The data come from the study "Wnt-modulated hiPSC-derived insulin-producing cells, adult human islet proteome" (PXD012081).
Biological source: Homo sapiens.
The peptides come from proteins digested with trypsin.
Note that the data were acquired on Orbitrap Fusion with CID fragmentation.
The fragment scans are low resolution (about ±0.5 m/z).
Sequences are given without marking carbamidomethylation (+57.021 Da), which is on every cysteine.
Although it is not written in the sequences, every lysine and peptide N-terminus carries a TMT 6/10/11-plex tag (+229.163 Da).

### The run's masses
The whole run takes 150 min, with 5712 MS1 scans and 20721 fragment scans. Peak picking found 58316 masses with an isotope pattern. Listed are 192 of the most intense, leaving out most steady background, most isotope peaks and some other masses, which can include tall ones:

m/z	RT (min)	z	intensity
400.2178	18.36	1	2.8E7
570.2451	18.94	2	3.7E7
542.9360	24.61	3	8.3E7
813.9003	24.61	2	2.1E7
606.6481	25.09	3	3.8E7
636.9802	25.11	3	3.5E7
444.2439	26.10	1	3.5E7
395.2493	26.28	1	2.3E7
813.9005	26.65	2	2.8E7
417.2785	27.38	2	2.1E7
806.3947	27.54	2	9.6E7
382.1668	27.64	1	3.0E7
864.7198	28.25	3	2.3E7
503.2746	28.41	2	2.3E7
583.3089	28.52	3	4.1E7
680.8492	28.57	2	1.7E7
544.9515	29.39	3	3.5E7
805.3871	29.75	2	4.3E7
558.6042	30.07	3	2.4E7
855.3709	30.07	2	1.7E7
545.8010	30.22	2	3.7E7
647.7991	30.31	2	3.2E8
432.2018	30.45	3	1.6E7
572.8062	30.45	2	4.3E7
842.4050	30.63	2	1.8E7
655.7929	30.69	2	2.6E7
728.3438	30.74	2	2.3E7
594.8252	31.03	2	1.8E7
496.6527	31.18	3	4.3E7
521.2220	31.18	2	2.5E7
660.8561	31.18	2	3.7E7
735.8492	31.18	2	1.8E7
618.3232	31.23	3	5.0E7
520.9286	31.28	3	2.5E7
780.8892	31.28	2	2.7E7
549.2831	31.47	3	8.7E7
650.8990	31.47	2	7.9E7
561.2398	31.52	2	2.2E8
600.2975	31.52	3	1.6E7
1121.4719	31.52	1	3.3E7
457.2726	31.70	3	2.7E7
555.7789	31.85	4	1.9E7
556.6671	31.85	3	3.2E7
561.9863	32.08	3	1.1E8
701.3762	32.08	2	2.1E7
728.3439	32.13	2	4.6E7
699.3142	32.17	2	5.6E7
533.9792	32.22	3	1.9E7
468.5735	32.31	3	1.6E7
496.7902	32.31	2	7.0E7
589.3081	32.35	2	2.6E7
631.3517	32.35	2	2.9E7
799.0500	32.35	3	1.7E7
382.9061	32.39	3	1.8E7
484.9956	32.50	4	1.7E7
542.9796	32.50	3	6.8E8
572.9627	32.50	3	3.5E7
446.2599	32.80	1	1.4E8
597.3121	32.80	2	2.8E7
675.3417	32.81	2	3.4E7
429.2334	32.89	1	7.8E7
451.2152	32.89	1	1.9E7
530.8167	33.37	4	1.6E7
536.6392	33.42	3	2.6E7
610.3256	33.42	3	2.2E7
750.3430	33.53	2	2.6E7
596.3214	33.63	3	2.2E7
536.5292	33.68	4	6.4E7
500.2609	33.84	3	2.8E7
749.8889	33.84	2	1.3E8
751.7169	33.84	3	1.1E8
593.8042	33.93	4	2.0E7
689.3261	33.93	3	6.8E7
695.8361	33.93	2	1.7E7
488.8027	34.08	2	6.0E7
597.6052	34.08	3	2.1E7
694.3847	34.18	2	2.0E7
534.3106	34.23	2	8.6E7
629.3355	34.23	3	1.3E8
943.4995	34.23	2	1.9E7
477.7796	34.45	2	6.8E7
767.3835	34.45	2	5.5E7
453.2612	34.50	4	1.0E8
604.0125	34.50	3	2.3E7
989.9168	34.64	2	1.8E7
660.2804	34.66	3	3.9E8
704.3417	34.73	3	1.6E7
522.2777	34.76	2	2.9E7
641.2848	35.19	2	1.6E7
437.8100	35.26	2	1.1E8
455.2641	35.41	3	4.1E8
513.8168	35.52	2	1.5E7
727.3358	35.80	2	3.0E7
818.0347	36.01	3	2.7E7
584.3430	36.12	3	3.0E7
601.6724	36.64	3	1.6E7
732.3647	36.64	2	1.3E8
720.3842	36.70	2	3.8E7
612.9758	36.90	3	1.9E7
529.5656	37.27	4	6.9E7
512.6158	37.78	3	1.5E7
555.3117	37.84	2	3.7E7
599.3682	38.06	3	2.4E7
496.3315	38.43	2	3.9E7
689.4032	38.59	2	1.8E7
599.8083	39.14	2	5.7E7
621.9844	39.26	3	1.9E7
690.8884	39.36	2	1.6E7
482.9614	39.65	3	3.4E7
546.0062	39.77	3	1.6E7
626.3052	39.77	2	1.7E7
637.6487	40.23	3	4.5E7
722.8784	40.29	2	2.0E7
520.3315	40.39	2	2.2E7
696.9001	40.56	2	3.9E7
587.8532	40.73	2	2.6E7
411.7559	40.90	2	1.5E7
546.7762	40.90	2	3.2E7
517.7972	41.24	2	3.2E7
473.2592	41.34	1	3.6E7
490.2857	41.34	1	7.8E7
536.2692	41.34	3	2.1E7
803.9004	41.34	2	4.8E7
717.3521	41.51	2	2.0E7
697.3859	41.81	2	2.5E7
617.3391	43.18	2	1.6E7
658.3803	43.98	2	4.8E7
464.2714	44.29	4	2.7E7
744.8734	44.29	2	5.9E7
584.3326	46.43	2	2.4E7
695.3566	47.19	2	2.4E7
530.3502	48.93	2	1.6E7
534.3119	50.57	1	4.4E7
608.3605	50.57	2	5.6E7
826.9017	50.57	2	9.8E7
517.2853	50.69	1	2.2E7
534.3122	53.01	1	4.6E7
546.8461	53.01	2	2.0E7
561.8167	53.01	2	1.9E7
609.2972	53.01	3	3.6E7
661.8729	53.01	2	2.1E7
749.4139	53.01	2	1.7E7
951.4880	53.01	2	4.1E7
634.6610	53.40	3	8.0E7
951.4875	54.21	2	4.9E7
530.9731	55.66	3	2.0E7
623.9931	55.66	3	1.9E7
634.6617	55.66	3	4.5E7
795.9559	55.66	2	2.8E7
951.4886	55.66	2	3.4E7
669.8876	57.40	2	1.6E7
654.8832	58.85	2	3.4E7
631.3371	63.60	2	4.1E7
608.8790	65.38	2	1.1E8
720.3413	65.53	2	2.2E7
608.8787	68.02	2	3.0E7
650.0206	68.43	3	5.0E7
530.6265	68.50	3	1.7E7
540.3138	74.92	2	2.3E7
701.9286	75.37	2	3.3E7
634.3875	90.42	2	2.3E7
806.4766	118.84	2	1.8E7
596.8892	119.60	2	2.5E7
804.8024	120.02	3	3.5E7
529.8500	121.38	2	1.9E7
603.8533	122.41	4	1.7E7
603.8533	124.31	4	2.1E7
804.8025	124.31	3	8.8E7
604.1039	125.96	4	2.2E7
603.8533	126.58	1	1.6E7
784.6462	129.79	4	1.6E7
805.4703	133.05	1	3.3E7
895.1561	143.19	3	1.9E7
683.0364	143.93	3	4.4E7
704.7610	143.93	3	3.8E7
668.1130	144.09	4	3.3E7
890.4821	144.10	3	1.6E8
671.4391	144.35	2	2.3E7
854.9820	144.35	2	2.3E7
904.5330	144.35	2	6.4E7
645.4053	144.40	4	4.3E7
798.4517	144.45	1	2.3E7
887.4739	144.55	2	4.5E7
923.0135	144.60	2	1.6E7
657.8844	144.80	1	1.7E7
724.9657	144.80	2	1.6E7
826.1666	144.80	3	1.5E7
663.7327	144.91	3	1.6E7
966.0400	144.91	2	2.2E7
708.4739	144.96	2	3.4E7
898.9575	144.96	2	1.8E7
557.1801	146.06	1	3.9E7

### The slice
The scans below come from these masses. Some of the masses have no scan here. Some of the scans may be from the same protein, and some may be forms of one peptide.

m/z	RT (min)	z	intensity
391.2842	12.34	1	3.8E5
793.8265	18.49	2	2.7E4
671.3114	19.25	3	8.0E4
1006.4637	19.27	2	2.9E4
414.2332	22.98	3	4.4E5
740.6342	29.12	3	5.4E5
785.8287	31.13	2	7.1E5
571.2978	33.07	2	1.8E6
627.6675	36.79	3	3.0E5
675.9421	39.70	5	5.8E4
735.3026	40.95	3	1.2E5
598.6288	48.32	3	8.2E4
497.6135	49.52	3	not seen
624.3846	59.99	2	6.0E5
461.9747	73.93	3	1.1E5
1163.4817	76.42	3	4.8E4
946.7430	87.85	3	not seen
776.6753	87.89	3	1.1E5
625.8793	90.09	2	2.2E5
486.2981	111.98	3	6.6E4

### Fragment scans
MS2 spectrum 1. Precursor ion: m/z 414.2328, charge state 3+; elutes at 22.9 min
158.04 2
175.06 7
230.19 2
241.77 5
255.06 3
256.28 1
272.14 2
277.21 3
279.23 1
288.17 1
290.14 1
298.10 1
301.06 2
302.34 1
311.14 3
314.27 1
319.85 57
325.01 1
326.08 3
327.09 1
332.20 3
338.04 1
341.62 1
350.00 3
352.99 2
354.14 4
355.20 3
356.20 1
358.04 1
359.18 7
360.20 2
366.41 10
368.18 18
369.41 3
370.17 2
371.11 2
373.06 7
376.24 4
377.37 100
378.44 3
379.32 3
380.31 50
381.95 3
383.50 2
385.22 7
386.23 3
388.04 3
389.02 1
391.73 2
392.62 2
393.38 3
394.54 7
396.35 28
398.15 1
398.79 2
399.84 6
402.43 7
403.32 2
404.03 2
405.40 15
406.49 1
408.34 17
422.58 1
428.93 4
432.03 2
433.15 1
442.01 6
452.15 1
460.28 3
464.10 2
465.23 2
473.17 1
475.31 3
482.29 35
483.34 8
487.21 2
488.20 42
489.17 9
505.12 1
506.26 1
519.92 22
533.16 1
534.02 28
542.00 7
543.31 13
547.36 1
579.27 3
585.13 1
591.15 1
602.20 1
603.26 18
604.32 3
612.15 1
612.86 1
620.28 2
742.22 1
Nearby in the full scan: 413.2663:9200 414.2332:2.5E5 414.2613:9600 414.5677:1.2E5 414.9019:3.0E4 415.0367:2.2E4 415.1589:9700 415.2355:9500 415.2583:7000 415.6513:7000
First choice: EEDRPPLR, 0.99
Peak identities:
y(1)	175.06
y(4)(2+)	241.77
y(5)(2+)	319.85
b(1)	359.18
b(1)+i	360.20
y(3)-NH3 or y(6)-H2O(2+)	368.18
y(6)(2+)	377.37
b(4)(2+)	380.31
y(3)	385.22
p-H2O(3+)	408.34
a(2)	460.28
y(4)	482.29
y(4)+i	483.34
b(2)	488.20
b(2)+i	489.17
b(7)(2+)	534.02
b(3)	603.26
b(3)+i	604.32

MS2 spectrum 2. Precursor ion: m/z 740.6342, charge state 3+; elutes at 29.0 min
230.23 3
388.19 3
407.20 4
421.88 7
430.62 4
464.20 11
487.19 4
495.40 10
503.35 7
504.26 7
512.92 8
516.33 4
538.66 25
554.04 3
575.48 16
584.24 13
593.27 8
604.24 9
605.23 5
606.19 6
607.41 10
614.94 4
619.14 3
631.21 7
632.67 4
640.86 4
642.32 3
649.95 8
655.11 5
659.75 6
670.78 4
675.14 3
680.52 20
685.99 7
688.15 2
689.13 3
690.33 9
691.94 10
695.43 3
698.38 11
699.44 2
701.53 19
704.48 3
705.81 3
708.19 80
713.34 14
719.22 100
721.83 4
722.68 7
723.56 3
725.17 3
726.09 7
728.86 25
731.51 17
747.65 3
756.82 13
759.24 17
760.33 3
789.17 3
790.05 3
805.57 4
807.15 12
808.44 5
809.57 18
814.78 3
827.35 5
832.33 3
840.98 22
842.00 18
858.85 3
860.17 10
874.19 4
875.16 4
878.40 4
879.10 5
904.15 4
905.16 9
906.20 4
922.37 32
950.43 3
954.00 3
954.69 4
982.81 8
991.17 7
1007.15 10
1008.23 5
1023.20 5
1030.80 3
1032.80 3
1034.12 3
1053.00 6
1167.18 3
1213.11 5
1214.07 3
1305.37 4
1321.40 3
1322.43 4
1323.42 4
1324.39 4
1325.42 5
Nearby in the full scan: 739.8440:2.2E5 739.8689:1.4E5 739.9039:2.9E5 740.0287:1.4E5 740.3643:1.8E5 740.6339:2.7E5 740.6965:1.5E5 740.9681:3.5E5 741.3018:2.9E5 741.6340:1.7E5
First choice: ASQDQTM[Oxidation]CMDVDECER, 0.99
Peak identities:
b(2)	388.19
y(3)	464.20
b(8)(2+)	584.24
y(9)(2+)	607.41
b(4)	631.21
b(9)(2+)	649.95
y(10)(2+)	680.52
b(10)-H2O(2+)	698.38
y(5)	708.19
y(11)(2+)	731.51
b(11)(2+)	756.82
b(5)	759.24
b(5)+i	760.33
y(6)-H2O	789.17
y(6)	807.15
b(6)	860.17
y(7)-NH3	905.16
y(7)-NH3+i	906.20
y(7)	922.37
b(7)	1007.15
b(7)+i	1008.23

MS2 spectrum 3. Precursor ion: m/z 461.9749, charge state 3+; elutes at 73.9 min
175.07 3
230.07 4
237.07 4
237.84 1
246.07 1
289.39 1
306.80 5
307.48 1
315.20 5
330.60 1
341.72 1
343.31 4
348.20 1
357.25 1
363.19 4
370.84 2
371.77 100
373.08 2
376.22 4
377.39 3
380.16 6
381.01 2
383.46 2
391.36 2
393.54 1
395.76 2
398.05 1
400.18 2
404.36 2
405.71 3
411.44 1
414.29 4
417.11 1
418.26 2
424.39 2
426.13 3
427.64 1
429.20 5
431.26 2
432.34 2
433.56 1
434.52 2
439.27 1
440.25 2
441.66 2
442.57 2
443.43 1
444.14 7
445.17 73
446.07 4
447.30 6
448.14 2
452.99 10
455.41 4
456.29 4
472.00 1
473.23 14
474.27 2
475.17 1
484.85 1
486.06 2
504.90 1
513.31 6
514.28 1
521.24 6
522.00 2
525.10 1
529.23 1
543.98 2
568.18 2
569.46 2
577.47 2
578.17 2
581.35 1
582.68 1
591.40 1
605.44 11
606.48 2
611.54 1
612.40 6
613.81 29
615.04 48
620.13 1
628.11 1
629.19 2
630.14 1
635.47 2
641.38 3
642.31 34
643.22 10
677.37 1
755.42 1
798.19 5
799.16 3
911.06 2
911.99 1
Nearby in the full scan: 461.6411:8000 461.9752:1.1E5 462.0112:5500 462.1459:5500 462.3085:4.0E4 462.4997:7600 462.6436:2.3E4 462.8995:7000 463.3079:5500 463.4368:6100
First choice: IAVEIPKR, 0.95
Peak identities:
y(1)	175.07
b(1)	343.31
y(4)(2+)	371.77
b(2)	414.29
y(6)(2+)	486.06
b(3)	513.31
b(3)+i	514.28
y(7)(2+)	521.24
b(7)(2+)	605.44
y(3)-NH3	612.40
b(4)	642.31
b(4)+i	643.22

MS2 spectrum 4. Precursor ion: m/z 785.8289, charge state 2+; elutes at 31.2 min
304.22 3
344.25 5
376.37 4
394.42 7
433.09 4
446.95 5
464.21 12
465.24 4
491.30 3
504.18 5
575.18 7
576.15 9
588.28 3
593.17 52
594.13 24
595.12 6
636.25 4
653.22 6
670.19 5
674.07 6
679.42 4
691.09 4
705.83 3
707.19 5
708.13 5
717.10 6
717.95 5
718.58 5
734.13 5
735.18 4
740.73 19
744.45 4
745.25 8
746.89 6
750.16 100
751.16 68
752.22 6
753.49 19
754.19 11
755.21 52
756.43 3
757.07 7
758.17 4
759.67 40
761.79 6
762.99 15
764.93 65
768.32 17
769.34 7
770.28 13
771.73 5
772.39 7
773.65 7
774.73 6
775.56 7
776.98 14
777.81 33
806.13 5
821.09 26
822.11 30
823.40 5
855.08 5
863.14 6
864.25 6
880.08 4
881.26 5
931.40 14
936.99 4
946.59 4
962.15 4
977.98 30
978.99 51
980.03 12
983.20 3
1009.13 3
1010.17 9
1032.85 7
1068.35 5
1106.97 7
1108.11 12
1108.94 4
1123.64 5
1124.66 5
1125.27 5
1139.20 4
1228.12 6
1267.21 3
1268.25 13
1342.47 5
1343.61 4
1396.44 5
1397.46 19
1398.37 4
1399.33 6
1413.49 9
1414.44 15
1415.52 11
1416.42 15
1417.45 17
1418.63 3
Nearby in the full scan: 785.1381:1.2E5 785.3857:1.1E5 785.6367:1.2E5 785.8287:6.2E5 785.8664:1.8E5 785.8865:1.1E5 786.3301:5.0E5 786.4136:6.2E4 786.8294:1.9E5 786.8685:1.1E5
First choice: NCMDIDECER, 0.99
Peak identities:
b(1)	344.25
y(3)	464.21
y(3)+i	465.24
b(2)	504.18
y(4)-NH3	576.15
y(4)	593.17
y(4)+i	594.13
y(5)-NH3	691.09
y(5)	708.13
b(4)	750.16
p-H2O(2+)	776.98
p-NH3(2+)	777.81
y(6)	821.09
b(5)	863.14
b(6)	977.98
b(8)	1267.21
b(9)	1396.44

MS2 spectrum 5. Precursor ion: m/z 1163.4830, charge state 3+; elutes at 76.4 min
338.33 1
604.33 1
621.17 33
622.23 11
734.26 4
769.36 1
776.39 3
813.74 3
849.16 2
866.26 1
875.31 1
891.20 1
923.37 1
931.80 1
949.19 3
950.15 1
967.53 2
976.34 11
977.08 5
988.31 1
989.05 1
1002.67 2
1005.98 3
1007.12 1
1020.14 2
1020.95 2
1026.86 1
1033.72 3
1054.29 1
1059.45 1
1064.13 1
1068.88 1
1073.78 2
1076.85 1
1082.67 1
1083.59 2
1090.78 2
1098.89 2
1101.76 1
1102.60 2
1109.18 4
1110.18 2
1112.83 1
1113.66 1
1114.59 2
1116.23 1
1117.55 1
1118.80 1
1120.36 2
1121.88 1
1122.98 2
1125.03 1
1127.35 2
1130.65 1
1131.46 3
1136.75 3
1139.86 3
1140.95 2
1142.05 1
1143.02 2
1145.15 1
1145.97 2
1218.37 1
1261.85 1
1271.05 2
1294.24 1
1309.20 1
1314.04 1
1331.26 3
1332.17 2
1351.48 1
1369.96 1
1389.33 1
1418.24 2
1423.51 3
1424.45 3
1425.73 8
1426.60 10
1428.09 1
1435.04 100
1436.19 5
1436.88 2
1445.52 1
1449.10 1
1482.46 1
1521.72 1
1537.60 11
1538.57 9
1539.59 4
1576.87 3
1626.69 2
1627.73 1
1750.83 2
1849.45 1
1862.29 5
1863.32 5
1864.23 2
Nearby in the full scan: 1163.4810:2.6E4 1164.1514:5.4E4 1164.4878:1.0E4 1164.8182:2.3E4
First choice: SCADIDECENNPDICDGGQCTNIPGEYR, 0.99
Peak identities:
y(5)	621.17
y(5)+i	622.23
y(6)	734.26
b(5)	776.39
y(14)(2+)	813.74
y(8)	949.19
y(8)+i	950.15
y(17)(2+)	976.34
b(7)	1020.14
b(7)+i	1020.95
y(18)(2+)	1033.72
y(19)(2+)	1090.78
y(20)-H2O(2+)	1145.97
b(10)	1423.51
b(10)+i	1424.45
b(23)-H2O(2+)	1425.73
b(23)(2+)	1435.04
b(11)	1537.60
b(11)+i	1538.57
y(14)	1626.69
y(14)+i	1627.73

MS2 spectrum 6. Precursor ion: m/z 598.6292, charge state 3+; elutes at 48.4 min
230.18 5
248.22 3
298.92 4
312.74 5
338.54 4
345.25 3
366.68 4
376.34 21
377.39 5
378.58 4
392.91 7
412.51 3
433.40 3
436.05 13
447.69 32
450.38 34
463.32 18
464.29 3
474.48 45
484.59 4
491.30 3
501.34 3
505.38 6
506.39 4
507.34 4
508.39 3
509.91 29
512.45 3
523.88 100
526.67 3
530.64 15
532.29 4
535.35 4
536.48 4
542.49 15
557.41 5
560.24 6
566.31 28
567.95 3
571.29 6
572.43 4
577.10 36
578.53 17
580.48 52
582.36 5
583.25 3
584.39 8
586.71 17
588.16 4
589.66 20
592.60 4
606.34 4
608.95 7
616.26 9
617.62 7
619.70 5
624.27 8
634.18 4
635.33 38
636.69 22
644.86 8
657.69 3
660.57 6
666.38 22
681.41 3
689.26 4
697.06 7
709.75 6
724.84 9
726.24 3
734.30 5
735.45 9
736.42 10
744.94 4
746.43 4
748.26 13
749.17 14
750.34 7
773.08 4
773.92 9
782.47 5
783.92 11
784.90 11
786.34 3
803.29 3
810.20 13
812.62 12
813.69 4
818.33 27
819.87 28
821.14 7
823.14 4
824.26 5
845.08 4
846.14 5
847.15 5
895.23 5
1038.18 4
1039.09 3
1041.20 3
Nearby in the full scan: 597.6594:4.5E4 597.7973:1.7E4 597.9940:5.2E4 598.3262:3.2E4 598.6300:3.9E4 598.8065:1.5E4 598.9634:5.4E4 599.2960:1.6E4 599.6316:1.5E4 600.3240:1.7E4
First choice: CPHCDFLGDSK, 0.99
Peak identities:
y(1)	376.34
y(1)+i	377.39
b(5)(2+)	450.38
y(2)	463.32
y(2)+i	464.29
b(6)(2+)	523.88
y(3)	578.53
b(7)(2+)	580.48
b(3)	624.27
y(4)	635.33
b(9)(2+)	666.38
y(5)	748.26

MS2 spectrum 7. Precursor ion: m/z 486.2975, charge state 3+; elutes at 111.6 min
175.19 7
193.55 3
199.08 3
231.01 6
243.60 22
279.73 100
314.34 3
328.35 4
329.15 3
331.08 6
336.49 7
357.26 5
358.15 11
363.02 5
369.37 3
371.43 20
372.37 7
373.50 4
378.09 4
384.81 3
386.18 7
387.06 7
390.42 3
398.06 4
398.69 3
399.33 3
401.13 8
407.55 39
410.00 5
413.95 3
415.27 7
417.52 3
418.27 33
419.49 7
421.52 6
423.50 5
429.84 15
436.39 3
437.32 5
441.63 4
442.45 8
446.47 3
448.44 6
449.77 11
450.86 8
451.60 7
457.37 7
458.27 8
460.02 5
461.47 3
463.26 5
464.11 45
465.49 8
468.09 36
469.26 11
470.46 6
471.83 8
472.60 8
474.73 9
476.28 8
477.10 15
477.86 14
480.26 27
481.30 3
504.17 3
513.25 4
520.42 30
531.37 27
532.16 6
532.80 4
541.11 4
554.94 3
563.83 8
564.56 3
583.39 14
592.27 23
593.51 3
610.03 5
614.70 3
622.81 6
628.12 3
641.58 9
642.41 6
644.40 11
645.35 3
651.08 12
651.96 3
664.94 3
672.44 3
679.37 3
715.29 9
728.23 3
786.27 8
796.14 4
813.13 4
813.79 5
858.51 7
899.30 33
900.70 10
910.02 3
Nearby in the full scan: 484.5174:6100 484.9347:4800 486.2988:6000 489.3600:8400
First choice: RGDLAALLSGVR, 0.99
Peak identities:
y(1)	175.19
b(3)(2+)	279.73
y(7)(2+) or a(1)	358.15
b(1)	386.18
b(6)(2+)	407.55
y(4)	418.27
b(7)(2+)	464.11
p-H2O(3+)	480.26
b(8)(2+)	520.42
y(5)	531.37
b(10)-H2O(2+)	583.39
b(10)(2+)	592.27
y(6)	644.40
y(6)+i	645.35
y(7)	715.29
y(8)	786.27
y(9)	899.30

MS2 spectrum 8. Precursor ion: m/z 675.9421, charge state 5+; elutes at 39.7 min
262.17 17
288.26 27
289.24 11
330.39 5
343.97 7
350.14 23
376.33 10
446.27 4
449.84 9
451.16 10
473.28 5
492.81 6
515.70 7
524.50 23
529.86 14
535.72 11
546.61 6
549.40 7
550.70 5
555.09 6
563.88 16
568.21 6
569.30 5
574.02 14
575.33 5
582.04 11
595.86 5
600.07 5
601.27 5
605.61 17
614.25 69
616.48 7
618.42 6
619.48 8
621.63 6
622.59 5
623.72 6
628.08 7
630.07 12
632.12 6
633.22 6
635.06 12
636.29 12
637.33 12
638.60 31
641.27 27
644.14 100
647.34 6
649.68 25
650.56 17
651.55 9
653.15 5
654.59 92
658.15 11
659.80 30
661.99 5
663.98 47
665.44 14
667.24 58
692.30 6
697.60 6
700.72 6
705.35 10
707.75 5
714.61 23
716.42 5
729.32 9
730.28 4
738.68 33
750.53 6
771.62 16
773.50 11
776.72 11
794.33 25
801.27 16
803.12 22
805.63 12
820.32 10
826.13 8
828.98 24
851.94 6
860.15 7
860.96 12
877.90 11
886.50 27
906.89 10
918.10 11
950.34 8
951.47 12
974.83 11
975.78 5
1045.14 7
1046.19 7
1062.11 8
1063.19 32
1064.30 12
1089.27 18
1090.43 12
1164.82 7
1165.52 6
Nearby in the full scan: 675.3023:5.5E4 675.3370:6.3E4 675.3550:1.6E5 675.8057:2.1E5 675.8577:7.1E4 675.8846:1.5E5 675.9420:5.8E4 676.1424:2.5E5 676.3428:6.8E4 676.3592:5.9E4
First choice: ASNGNARPETVTNDDEEALDEETKRR, 0.99
Peak identities:
y(6)(2+)	524.50
b(9)(2+)	563.88
y(7)(2+)	582.04
b(10)(2+)	614.25
y(8)(2+)	638.60
b(11)(2+)	663.98
b(12)(2+)	714.61
y(10)(2+)	738.68
b(13)(2+)	771.62
y(11)(2+)	803.12
b(14)(2+)	828.98
b(15)(2+)	886.50
y(13)(2+)	918.10
y(14)(2+)	974.83

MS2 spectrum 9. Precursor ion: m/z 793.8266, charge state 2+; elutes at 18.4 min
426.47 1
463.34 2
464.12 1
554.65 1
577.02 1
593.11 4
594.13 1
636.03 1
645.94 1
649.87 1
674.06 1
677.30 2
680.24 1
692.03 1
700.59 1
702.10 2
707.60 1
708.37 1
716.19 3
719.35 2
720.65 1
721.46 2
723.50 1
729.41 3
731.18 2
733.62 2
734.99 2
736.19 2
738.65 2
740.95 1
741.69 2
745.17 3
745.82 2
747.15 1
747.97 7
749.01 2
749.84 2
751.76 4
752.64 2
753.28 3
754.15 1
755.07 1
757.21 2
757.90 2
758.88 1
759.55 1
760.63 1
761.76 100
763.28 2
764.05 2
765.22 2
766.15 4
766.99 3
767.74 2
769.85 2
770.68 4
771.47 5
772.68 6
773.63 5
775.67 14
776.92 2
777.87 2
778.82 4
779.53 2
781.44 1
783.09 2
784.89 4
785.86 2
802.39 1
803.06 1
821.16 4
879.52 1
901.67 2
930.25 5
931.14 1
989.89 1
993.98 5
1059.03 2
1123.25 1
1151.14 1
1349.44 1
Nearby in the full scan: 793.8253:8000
Relative to scan 4, the neutral mass is about 16.00 Da heavier. Shared peaks include scan 4's y(4) and y(6). Moved by the same mass: scan 4's b(4) to 766.15.
First choice: NCM[Oxidation]DIDECER, 0.90
Peak identities:
y(4)	593.11
y(4)+i	594.13
b(4)	766.15
p-H2O(2+)	784.89
y(6)	821.16

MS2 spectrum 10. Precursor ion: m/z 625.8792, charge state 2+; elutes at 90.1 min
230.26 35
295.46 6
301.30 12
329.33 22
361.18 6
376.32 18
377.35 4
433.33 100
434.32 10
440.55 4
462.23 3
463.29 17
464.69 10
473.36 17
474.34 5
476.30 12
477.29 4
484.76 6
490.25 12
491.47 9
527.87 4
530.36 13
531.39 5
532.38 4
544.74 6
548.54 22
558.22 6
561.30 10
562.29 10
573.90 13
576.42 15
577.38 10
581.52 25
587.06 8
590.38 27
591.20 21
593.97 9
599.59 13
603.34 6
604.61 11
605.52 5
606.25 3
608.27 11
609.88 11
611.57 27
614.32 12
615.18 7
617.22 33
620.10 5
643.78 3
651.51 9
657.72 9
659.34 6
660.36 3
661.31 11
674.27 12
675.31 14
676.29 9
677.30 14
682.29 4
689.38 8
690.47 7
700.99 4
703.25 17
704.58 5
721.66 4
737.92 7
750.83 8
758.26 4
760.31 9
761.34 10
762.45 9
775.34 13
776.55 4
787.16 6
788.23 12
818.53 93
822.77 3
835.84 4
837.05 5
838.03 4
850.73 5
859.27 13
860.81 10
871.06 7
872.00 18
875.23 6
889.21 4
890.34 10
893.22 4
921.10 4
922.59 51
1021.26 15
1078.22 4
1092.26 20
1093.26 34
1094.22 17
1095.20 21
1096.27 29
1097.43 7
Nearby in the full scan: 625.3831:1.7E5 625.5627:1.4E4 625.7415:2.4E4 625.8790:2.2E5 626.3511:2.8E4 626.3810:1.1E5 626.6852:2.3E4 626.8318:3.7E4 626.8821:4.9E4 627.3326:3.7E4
First choice: VFNLDGK, 0.99
Peak identities:
a(1)	301.30
b(1)	329.33
y(1)	376.32
y(1)+i	377.35
y(2)	433.33
y(2)+i	434.32
b(2)	476.30
b(2)+i	477.29
y(3)-H2O	530.36
b(3)	590.38
p-H2O(2+)	617.22
b(5)	818.53
y(6)	922.59

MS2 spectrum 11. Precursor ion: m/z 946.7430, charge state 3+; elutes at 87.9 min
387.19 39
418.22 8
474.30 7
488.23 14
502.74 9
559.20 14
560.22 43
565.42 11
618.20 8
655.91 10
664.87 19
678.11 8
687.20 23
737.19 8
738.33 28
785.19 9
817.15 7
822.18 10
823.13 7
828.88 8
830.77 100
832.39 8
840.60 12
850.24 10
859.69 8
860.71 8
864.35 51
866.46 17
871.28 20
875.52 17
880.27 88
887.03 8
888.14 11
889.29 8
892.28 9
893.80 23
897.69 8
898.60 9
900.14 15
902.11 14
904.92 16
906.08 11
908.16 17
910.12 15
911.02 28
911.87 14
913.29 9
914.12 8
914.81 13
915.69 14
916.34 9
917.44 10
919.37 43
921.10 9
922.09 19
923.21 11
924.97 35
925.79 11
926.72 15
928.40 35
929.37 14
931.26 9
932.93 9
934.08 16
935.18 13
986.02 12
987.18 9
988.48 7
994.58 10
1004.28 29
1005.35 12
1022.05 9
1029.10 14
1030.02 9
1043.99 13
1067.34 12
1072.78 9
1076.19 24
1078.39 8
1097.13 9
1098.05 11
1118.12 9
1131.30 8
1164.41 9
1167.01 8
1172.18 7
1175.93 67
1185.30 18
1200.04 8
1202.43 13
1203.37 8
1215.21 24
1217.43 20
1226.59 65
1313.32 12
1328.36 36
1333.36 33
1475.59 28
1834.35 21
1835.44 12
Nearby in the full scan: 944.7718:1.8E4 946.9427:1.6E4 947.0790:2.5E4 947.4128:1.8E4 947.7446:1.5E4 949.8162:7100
First choice: CVN[Deamidated]M[Oxidation]IGTYQCSCNPGYQATPDR, 0.85 / something unlisted, 0.15
Peak identities:
y(3)	387.19
y(4)	488.23
y(5)	559.20
y(10)(2+)	560.22
y(6)	687.20
b(10)(2+)	737.19
y(7)-H2O	832.39
y(7)	850.24
b(5)	864.35
b(15)-H2O(2+)	986.02
y(9)	1004.28
b(16)-H2O(2+)	1067.34
b(16)(2+)	1076.19
y(19)(2+)	1118.12
b(18)(2+) or y(20)(2+)	1175.93
b(8)	1185.30
b(19)-H2O(2+)	1217.43
b(19)(2+)	1226.59
b(9)	1313.32

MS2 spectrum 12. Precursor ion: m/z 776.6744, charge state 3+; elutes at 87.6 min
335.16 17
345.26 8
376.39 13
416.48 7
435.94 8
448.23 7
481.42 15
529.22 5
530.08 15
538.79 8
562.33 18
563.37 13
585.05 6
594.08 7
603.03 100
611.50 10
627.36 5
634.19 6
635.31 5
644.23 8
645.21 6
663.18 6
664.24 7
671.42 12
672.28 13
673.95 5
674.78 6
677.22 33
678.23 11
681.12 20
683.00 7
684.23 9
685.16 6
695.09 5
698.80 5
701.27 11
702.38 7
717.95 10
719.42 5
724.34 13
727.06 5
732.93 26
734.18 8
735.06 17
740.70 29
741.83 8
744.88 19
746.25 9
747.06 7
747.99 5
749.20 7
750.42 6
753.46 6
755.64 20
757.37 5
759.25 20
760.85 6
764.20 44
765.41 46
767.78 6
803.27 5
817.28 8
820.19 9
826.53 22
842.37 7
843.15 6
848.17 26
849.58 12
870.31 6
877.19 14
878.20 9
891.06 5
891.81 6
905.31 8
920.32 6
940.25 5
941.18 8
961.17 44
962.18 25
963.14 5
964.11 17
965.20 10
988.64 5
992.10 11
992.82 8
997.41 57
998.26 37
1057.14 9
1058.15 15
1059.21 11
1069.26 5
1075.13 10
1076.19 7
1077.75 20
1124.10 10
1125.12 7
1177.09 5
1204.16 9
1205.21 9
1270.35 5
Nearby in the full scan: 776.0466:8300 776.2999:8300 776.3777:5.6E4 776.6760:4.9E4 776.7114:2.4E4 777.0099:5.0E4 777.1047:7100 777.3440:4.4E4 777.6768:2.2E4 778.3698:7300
First choice: EDCVDINECSLSDNLCR, 0.99
Peak identities:
y(2)	335.16
y(3)	448.23
y(4) or y(9)(2+)	562.33
b(8)(2+)	603.03
b(3)	634.19
y(5)	677.22
y(5)+i	678.23
y(11)(2+)	684.23
y(12)(2+)	740.70
y(6)	764.20
a(5)	820.19
b(12)(2+)	826.53
b(5)	848.17
y(7)	877.19
y(7)+i	878.20
b(14)(2+)	941.18
b(6)	961.17
b(6)+i	962.18
y(8)	964.11
y(8)+i	965.20
b(15)(2+)	997.41
b(7)	1075.13
b(7)+i	1076.19
b(16)(2+)	1077.75

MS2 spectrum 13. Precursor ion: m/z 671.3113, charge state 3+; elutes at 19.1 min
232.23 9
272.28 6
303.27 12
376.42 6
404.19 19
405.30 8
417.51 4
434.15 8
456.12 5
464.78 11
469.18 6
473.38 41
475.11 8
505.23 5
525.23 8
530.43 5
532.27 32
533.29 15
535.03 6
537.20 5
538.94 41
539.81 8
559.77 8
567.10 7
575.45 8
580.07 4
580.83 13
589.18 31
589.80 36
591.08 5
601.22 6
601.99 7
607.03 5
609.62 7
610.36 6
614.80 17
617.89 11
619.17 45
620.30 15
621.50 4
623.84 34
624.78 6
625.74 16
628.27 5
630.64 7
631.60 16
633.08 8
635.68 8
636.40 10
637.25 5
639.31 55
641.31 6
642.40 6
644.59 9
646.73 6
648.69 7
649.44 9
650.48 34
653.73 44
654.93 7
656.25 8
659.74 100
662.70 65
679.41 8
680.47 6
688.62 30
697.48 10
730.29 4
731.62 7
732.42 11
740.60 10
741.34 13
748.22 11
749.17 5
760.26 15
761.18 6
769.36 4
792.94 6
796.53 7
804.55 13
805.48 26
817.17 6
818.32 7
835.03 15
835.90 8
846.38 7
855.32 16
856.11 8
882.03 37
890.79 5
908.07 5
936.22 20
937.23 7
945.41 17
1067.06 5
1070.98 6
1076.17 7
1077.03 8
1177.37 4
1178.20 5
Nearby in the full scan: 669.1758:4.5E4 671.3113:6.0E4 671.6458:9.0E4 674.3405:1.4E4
First choice: ETENNQMTSESGATAGR, 0.99
Peak identities:
y(2)	232.23
y(3)	303.27
y(4)	404.19
y(5)	475.11
y(6)	532.27
y(6)+i	533.29
b(3) or b(8)(2+)	589.18
y(7)-H2O	601.22
y(7)	619.17
y(7)+i	620.30
b(9)-H2O(2+)	623.84
b(9)(2+)	633.08
b(10)(2+)	697.48
b(11)(2+)	740.60
y(8)	748.22
y(8)+i	749.17
b(12)-H2O(2+)	760.26
b(14)(2+)	855.32
b(15)-H2O(2+)	882.03
y(10)	936.22
y(10)+i	937.23
b(6)	945.41

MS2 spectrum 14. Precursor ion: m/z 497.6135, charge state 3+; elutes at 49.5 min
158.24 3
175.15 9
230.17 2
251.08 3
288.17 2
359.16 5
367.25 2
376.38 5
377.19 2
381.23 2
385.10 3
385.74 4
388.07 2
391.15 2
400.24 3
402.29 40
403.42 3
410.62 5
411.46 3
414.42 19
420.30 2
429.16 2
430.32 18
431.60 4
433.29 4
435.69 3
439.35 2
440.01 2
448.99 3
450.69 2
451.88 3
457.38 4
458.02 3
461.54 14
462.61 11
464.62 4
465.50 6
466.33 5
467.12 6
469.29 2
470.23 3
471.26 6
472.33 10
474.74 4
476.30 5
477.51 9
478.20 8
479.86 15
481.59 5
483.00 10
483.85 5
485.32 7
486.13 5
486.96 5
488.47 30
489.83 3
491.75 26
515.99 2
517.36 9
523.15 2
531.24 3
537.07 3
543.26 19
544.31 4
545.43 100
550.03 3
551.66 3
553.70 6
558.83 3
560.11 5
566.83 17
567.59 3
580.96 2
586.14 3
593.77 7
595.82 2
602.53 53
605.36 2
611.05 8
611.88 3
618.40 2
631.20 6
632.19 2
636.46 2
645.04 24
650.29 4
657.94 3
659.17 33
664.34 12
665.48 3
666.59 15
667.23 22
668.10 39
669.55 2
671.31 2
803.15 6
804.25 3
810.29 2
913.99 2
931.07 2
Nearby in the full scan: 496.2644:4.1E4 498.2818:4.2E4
First choice: EAIQRFDNLR, 0.99
Peak identities:
y(1)	175.15
y(2)	288.17
b(1)	359.16
y(3)	402.29
y(3)+i	403.42
b(5)(2+)	414.42
b(2)	430.32
p-H2O(3+)	491.75
y(4)	517.36
b(3)	543.26
b(3)+i	544.31
b(7)(2+)	545.43
y(9)(2+)	566.83
b(8)(2+)	602.53
b(9)(2+)	659.17
y(5)	664.34
y(5)+i	665.48

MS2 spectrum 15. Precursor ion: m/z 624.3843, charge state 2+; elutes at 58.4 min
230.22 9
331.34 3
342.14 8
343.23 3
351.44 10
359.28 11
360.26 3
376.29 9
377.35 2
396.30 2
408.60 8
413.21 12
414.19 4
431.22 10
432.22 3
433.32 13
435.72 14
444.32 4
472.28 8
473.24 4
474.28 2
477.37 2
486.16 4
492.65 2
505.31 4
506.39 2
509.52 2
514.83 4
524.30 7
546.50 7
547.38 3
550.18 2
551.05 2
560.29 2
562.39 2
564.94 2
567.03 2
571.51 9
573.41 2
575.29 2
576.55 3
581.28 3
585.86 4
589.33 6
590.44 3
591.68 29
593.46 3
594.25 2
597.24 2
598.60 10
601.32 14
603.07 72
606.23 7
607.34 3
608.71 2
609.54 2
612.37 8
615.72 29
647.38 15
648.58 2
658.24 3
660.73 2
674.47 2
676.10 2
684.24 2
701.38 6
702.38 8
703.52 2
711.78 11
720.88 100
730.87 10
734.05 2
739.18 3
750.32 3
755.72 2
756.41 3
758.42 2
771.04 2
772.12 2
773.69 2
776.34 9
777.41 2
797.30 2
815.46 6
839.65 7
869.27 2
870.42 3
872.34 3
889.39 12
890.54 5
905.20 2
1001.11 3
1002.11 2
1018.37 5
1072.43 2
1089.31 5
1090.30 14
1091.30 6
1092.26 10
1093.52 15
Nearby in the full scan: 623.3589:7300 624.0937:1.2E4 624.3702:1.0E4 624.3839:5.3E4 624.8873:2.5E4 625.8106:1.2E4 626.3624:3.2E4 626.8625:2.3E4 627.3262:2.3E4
First choice: ELETLGK, 0.99
Peak identities:
b(1) or y(1)-NH3	359.28
y(1)	376.29
y(1)+i	377.35
y(2)	433.32
a(2)	444.32
b(2)	472.28
y(3)	546.50
y(3)+i	547.38
a(3)	573.41
b(3)	601.32
y(4)	647.38
b(4)	702.38
b(4)+i	703.52
y(5)	776.34
y(5)+i	777.41
b(5)	815.46
y(6)	889.39
y(6)+i	890.54

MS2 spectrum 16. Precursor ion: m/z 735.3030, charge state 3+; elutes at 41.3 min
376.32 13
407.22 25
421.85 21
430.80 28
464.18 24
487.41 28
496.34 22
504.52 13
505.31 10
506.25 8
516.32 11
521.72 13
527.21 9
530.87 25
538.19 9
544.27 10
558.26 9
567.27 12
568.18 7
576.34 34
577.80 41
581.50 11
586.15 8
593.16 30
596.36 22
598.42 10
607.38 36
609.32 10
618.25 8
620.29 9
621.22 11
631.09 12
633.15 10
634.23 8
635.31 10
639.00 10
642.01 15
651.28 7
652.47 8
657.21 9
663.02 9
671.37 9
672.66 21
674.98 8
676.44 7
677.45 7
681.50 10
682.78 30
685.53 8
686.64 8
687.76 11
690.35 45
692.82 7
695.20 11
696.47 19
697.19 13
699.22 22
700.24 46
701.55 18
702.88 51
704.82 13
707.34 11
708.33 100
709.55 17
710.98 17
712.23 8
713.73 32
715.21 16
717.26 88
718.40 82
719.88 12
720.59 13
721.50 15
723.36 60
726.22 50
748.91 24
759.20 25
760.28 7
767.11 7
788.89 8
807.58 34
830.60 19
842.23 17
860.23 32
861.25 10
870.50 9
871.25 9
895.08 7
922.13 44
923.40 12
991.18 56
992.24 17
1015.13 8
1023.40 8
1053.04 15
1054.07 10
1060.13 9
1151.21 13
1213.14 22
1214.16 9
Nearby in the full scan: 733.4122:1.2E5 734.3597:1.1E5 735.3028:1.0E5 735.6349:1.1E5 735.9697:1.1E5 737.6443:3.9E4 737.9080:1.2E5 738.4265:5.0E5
Relative to scan 2, this peptide measures about 15.99 Da lighter. The peaks in common include that scan's b(4), b(5), b(6), y(3), y(5), y(7) and y(9)(2+). Moved by the same mass, divided by the ion's charge: that scan's b(7) to 991.18, b(8)(2+) to 576.34, b(9)(2+) to 642.01, b(11)(2+) to 748.91, y(10)(2+) to 672.66.
First choice: ASQDQTMCMDVDECER, 0.99
Peak identities:
y(3)	464.18
b(3)	516.32
y(8)(2+)	527.21
b(8)(2+)	576.34
y(4)	593.16
y(9)(2+)	607.38
b(4)	631.09
b(9)(2+)	642.01
y(10)(2+)	672.66
b(10)-H2O(2+)	690.35
b(10)(2+)	699.22
y(5)	708.33
y(11)(2+)	723.36
b(11)(2+)	748.91
b(5)	759.20
b(5)+i	760.28
b(6)	860.23
b(6)+i	861.25
y(7)	922.13
b(7)	991.18
b(7)+i	992.24
b(15)(2+)	1015.13

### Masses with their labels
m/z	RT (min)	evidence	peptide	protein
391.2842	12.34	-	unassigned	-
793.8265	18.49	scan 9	NCM[Oxidation]DIDECER	FBN2
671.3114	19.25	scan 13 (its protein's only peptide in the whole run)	ETENNQMTSESGATAGR	PJA2 (rests on one peptide)
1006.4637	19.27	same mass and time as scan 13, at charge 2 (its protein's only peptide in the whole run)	ETENNQMTSESGATAGR	PJA2 (rests on one peptide)
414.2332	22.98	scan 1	EEDRPPLR	COPB1
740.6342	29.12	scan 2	ASQDQTM[Oxidation]CMDVDECER	FBN2
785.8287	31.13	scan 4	NCMDIDECER	FBN2
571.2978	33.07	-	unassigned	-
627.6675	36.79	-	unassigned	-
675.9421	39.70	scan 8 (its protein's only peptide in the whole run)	ASNGNARPETVTNDDEEALDEETKRR	RBM25 (rests on one peptide)
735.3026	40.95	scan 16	ASQDQTMCMDVDECER	FBN2
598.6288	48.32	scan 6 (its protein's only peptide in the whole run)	CPHCDFLGDSK	ZFP64 (or a close relative) (rests on one peptide)
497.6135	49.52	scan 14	EAIQRFDNLR	COPB1
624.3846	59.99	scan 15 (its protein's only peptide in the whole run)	ELETLGK	UTP23 (rests on one peptide)
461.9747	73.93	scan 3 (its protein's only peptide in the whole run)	IAVEIPKR	POGLUT2 (rests on one peptide)
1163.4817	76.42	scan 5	SCADIDECENNPDICDGGQCTNIPGEYR	FBN2
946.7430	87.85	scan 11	CVN[Deamidated]M[Oxidation]IGTYQCSCNPGYQATPDR	FBN2
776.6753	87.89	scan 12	EDCVDINECSLSDNLCR	FBN2
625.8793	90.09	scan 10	VFNLDGK	TRMT5
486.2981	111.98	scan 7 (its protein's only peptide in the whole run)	RGDLAALLSGVR	TH (rests on one peptide)

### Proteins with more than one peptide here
- Scans 1 and 14: 2 peptides of Coatomer subunit beta (COPB1, P53618). These scans cover residues 426-435 and 536-543 of its 953 residues.
- Scans 2, 4, 5, 9, 11, 12 and 16: 5 peptides of Fibrillin-2 (FBN2, P35556). These scans cover residues 1155-1164, 1196-1212, 1216-1237, 1280-1307 and 1925-1940 of its 2912 residues.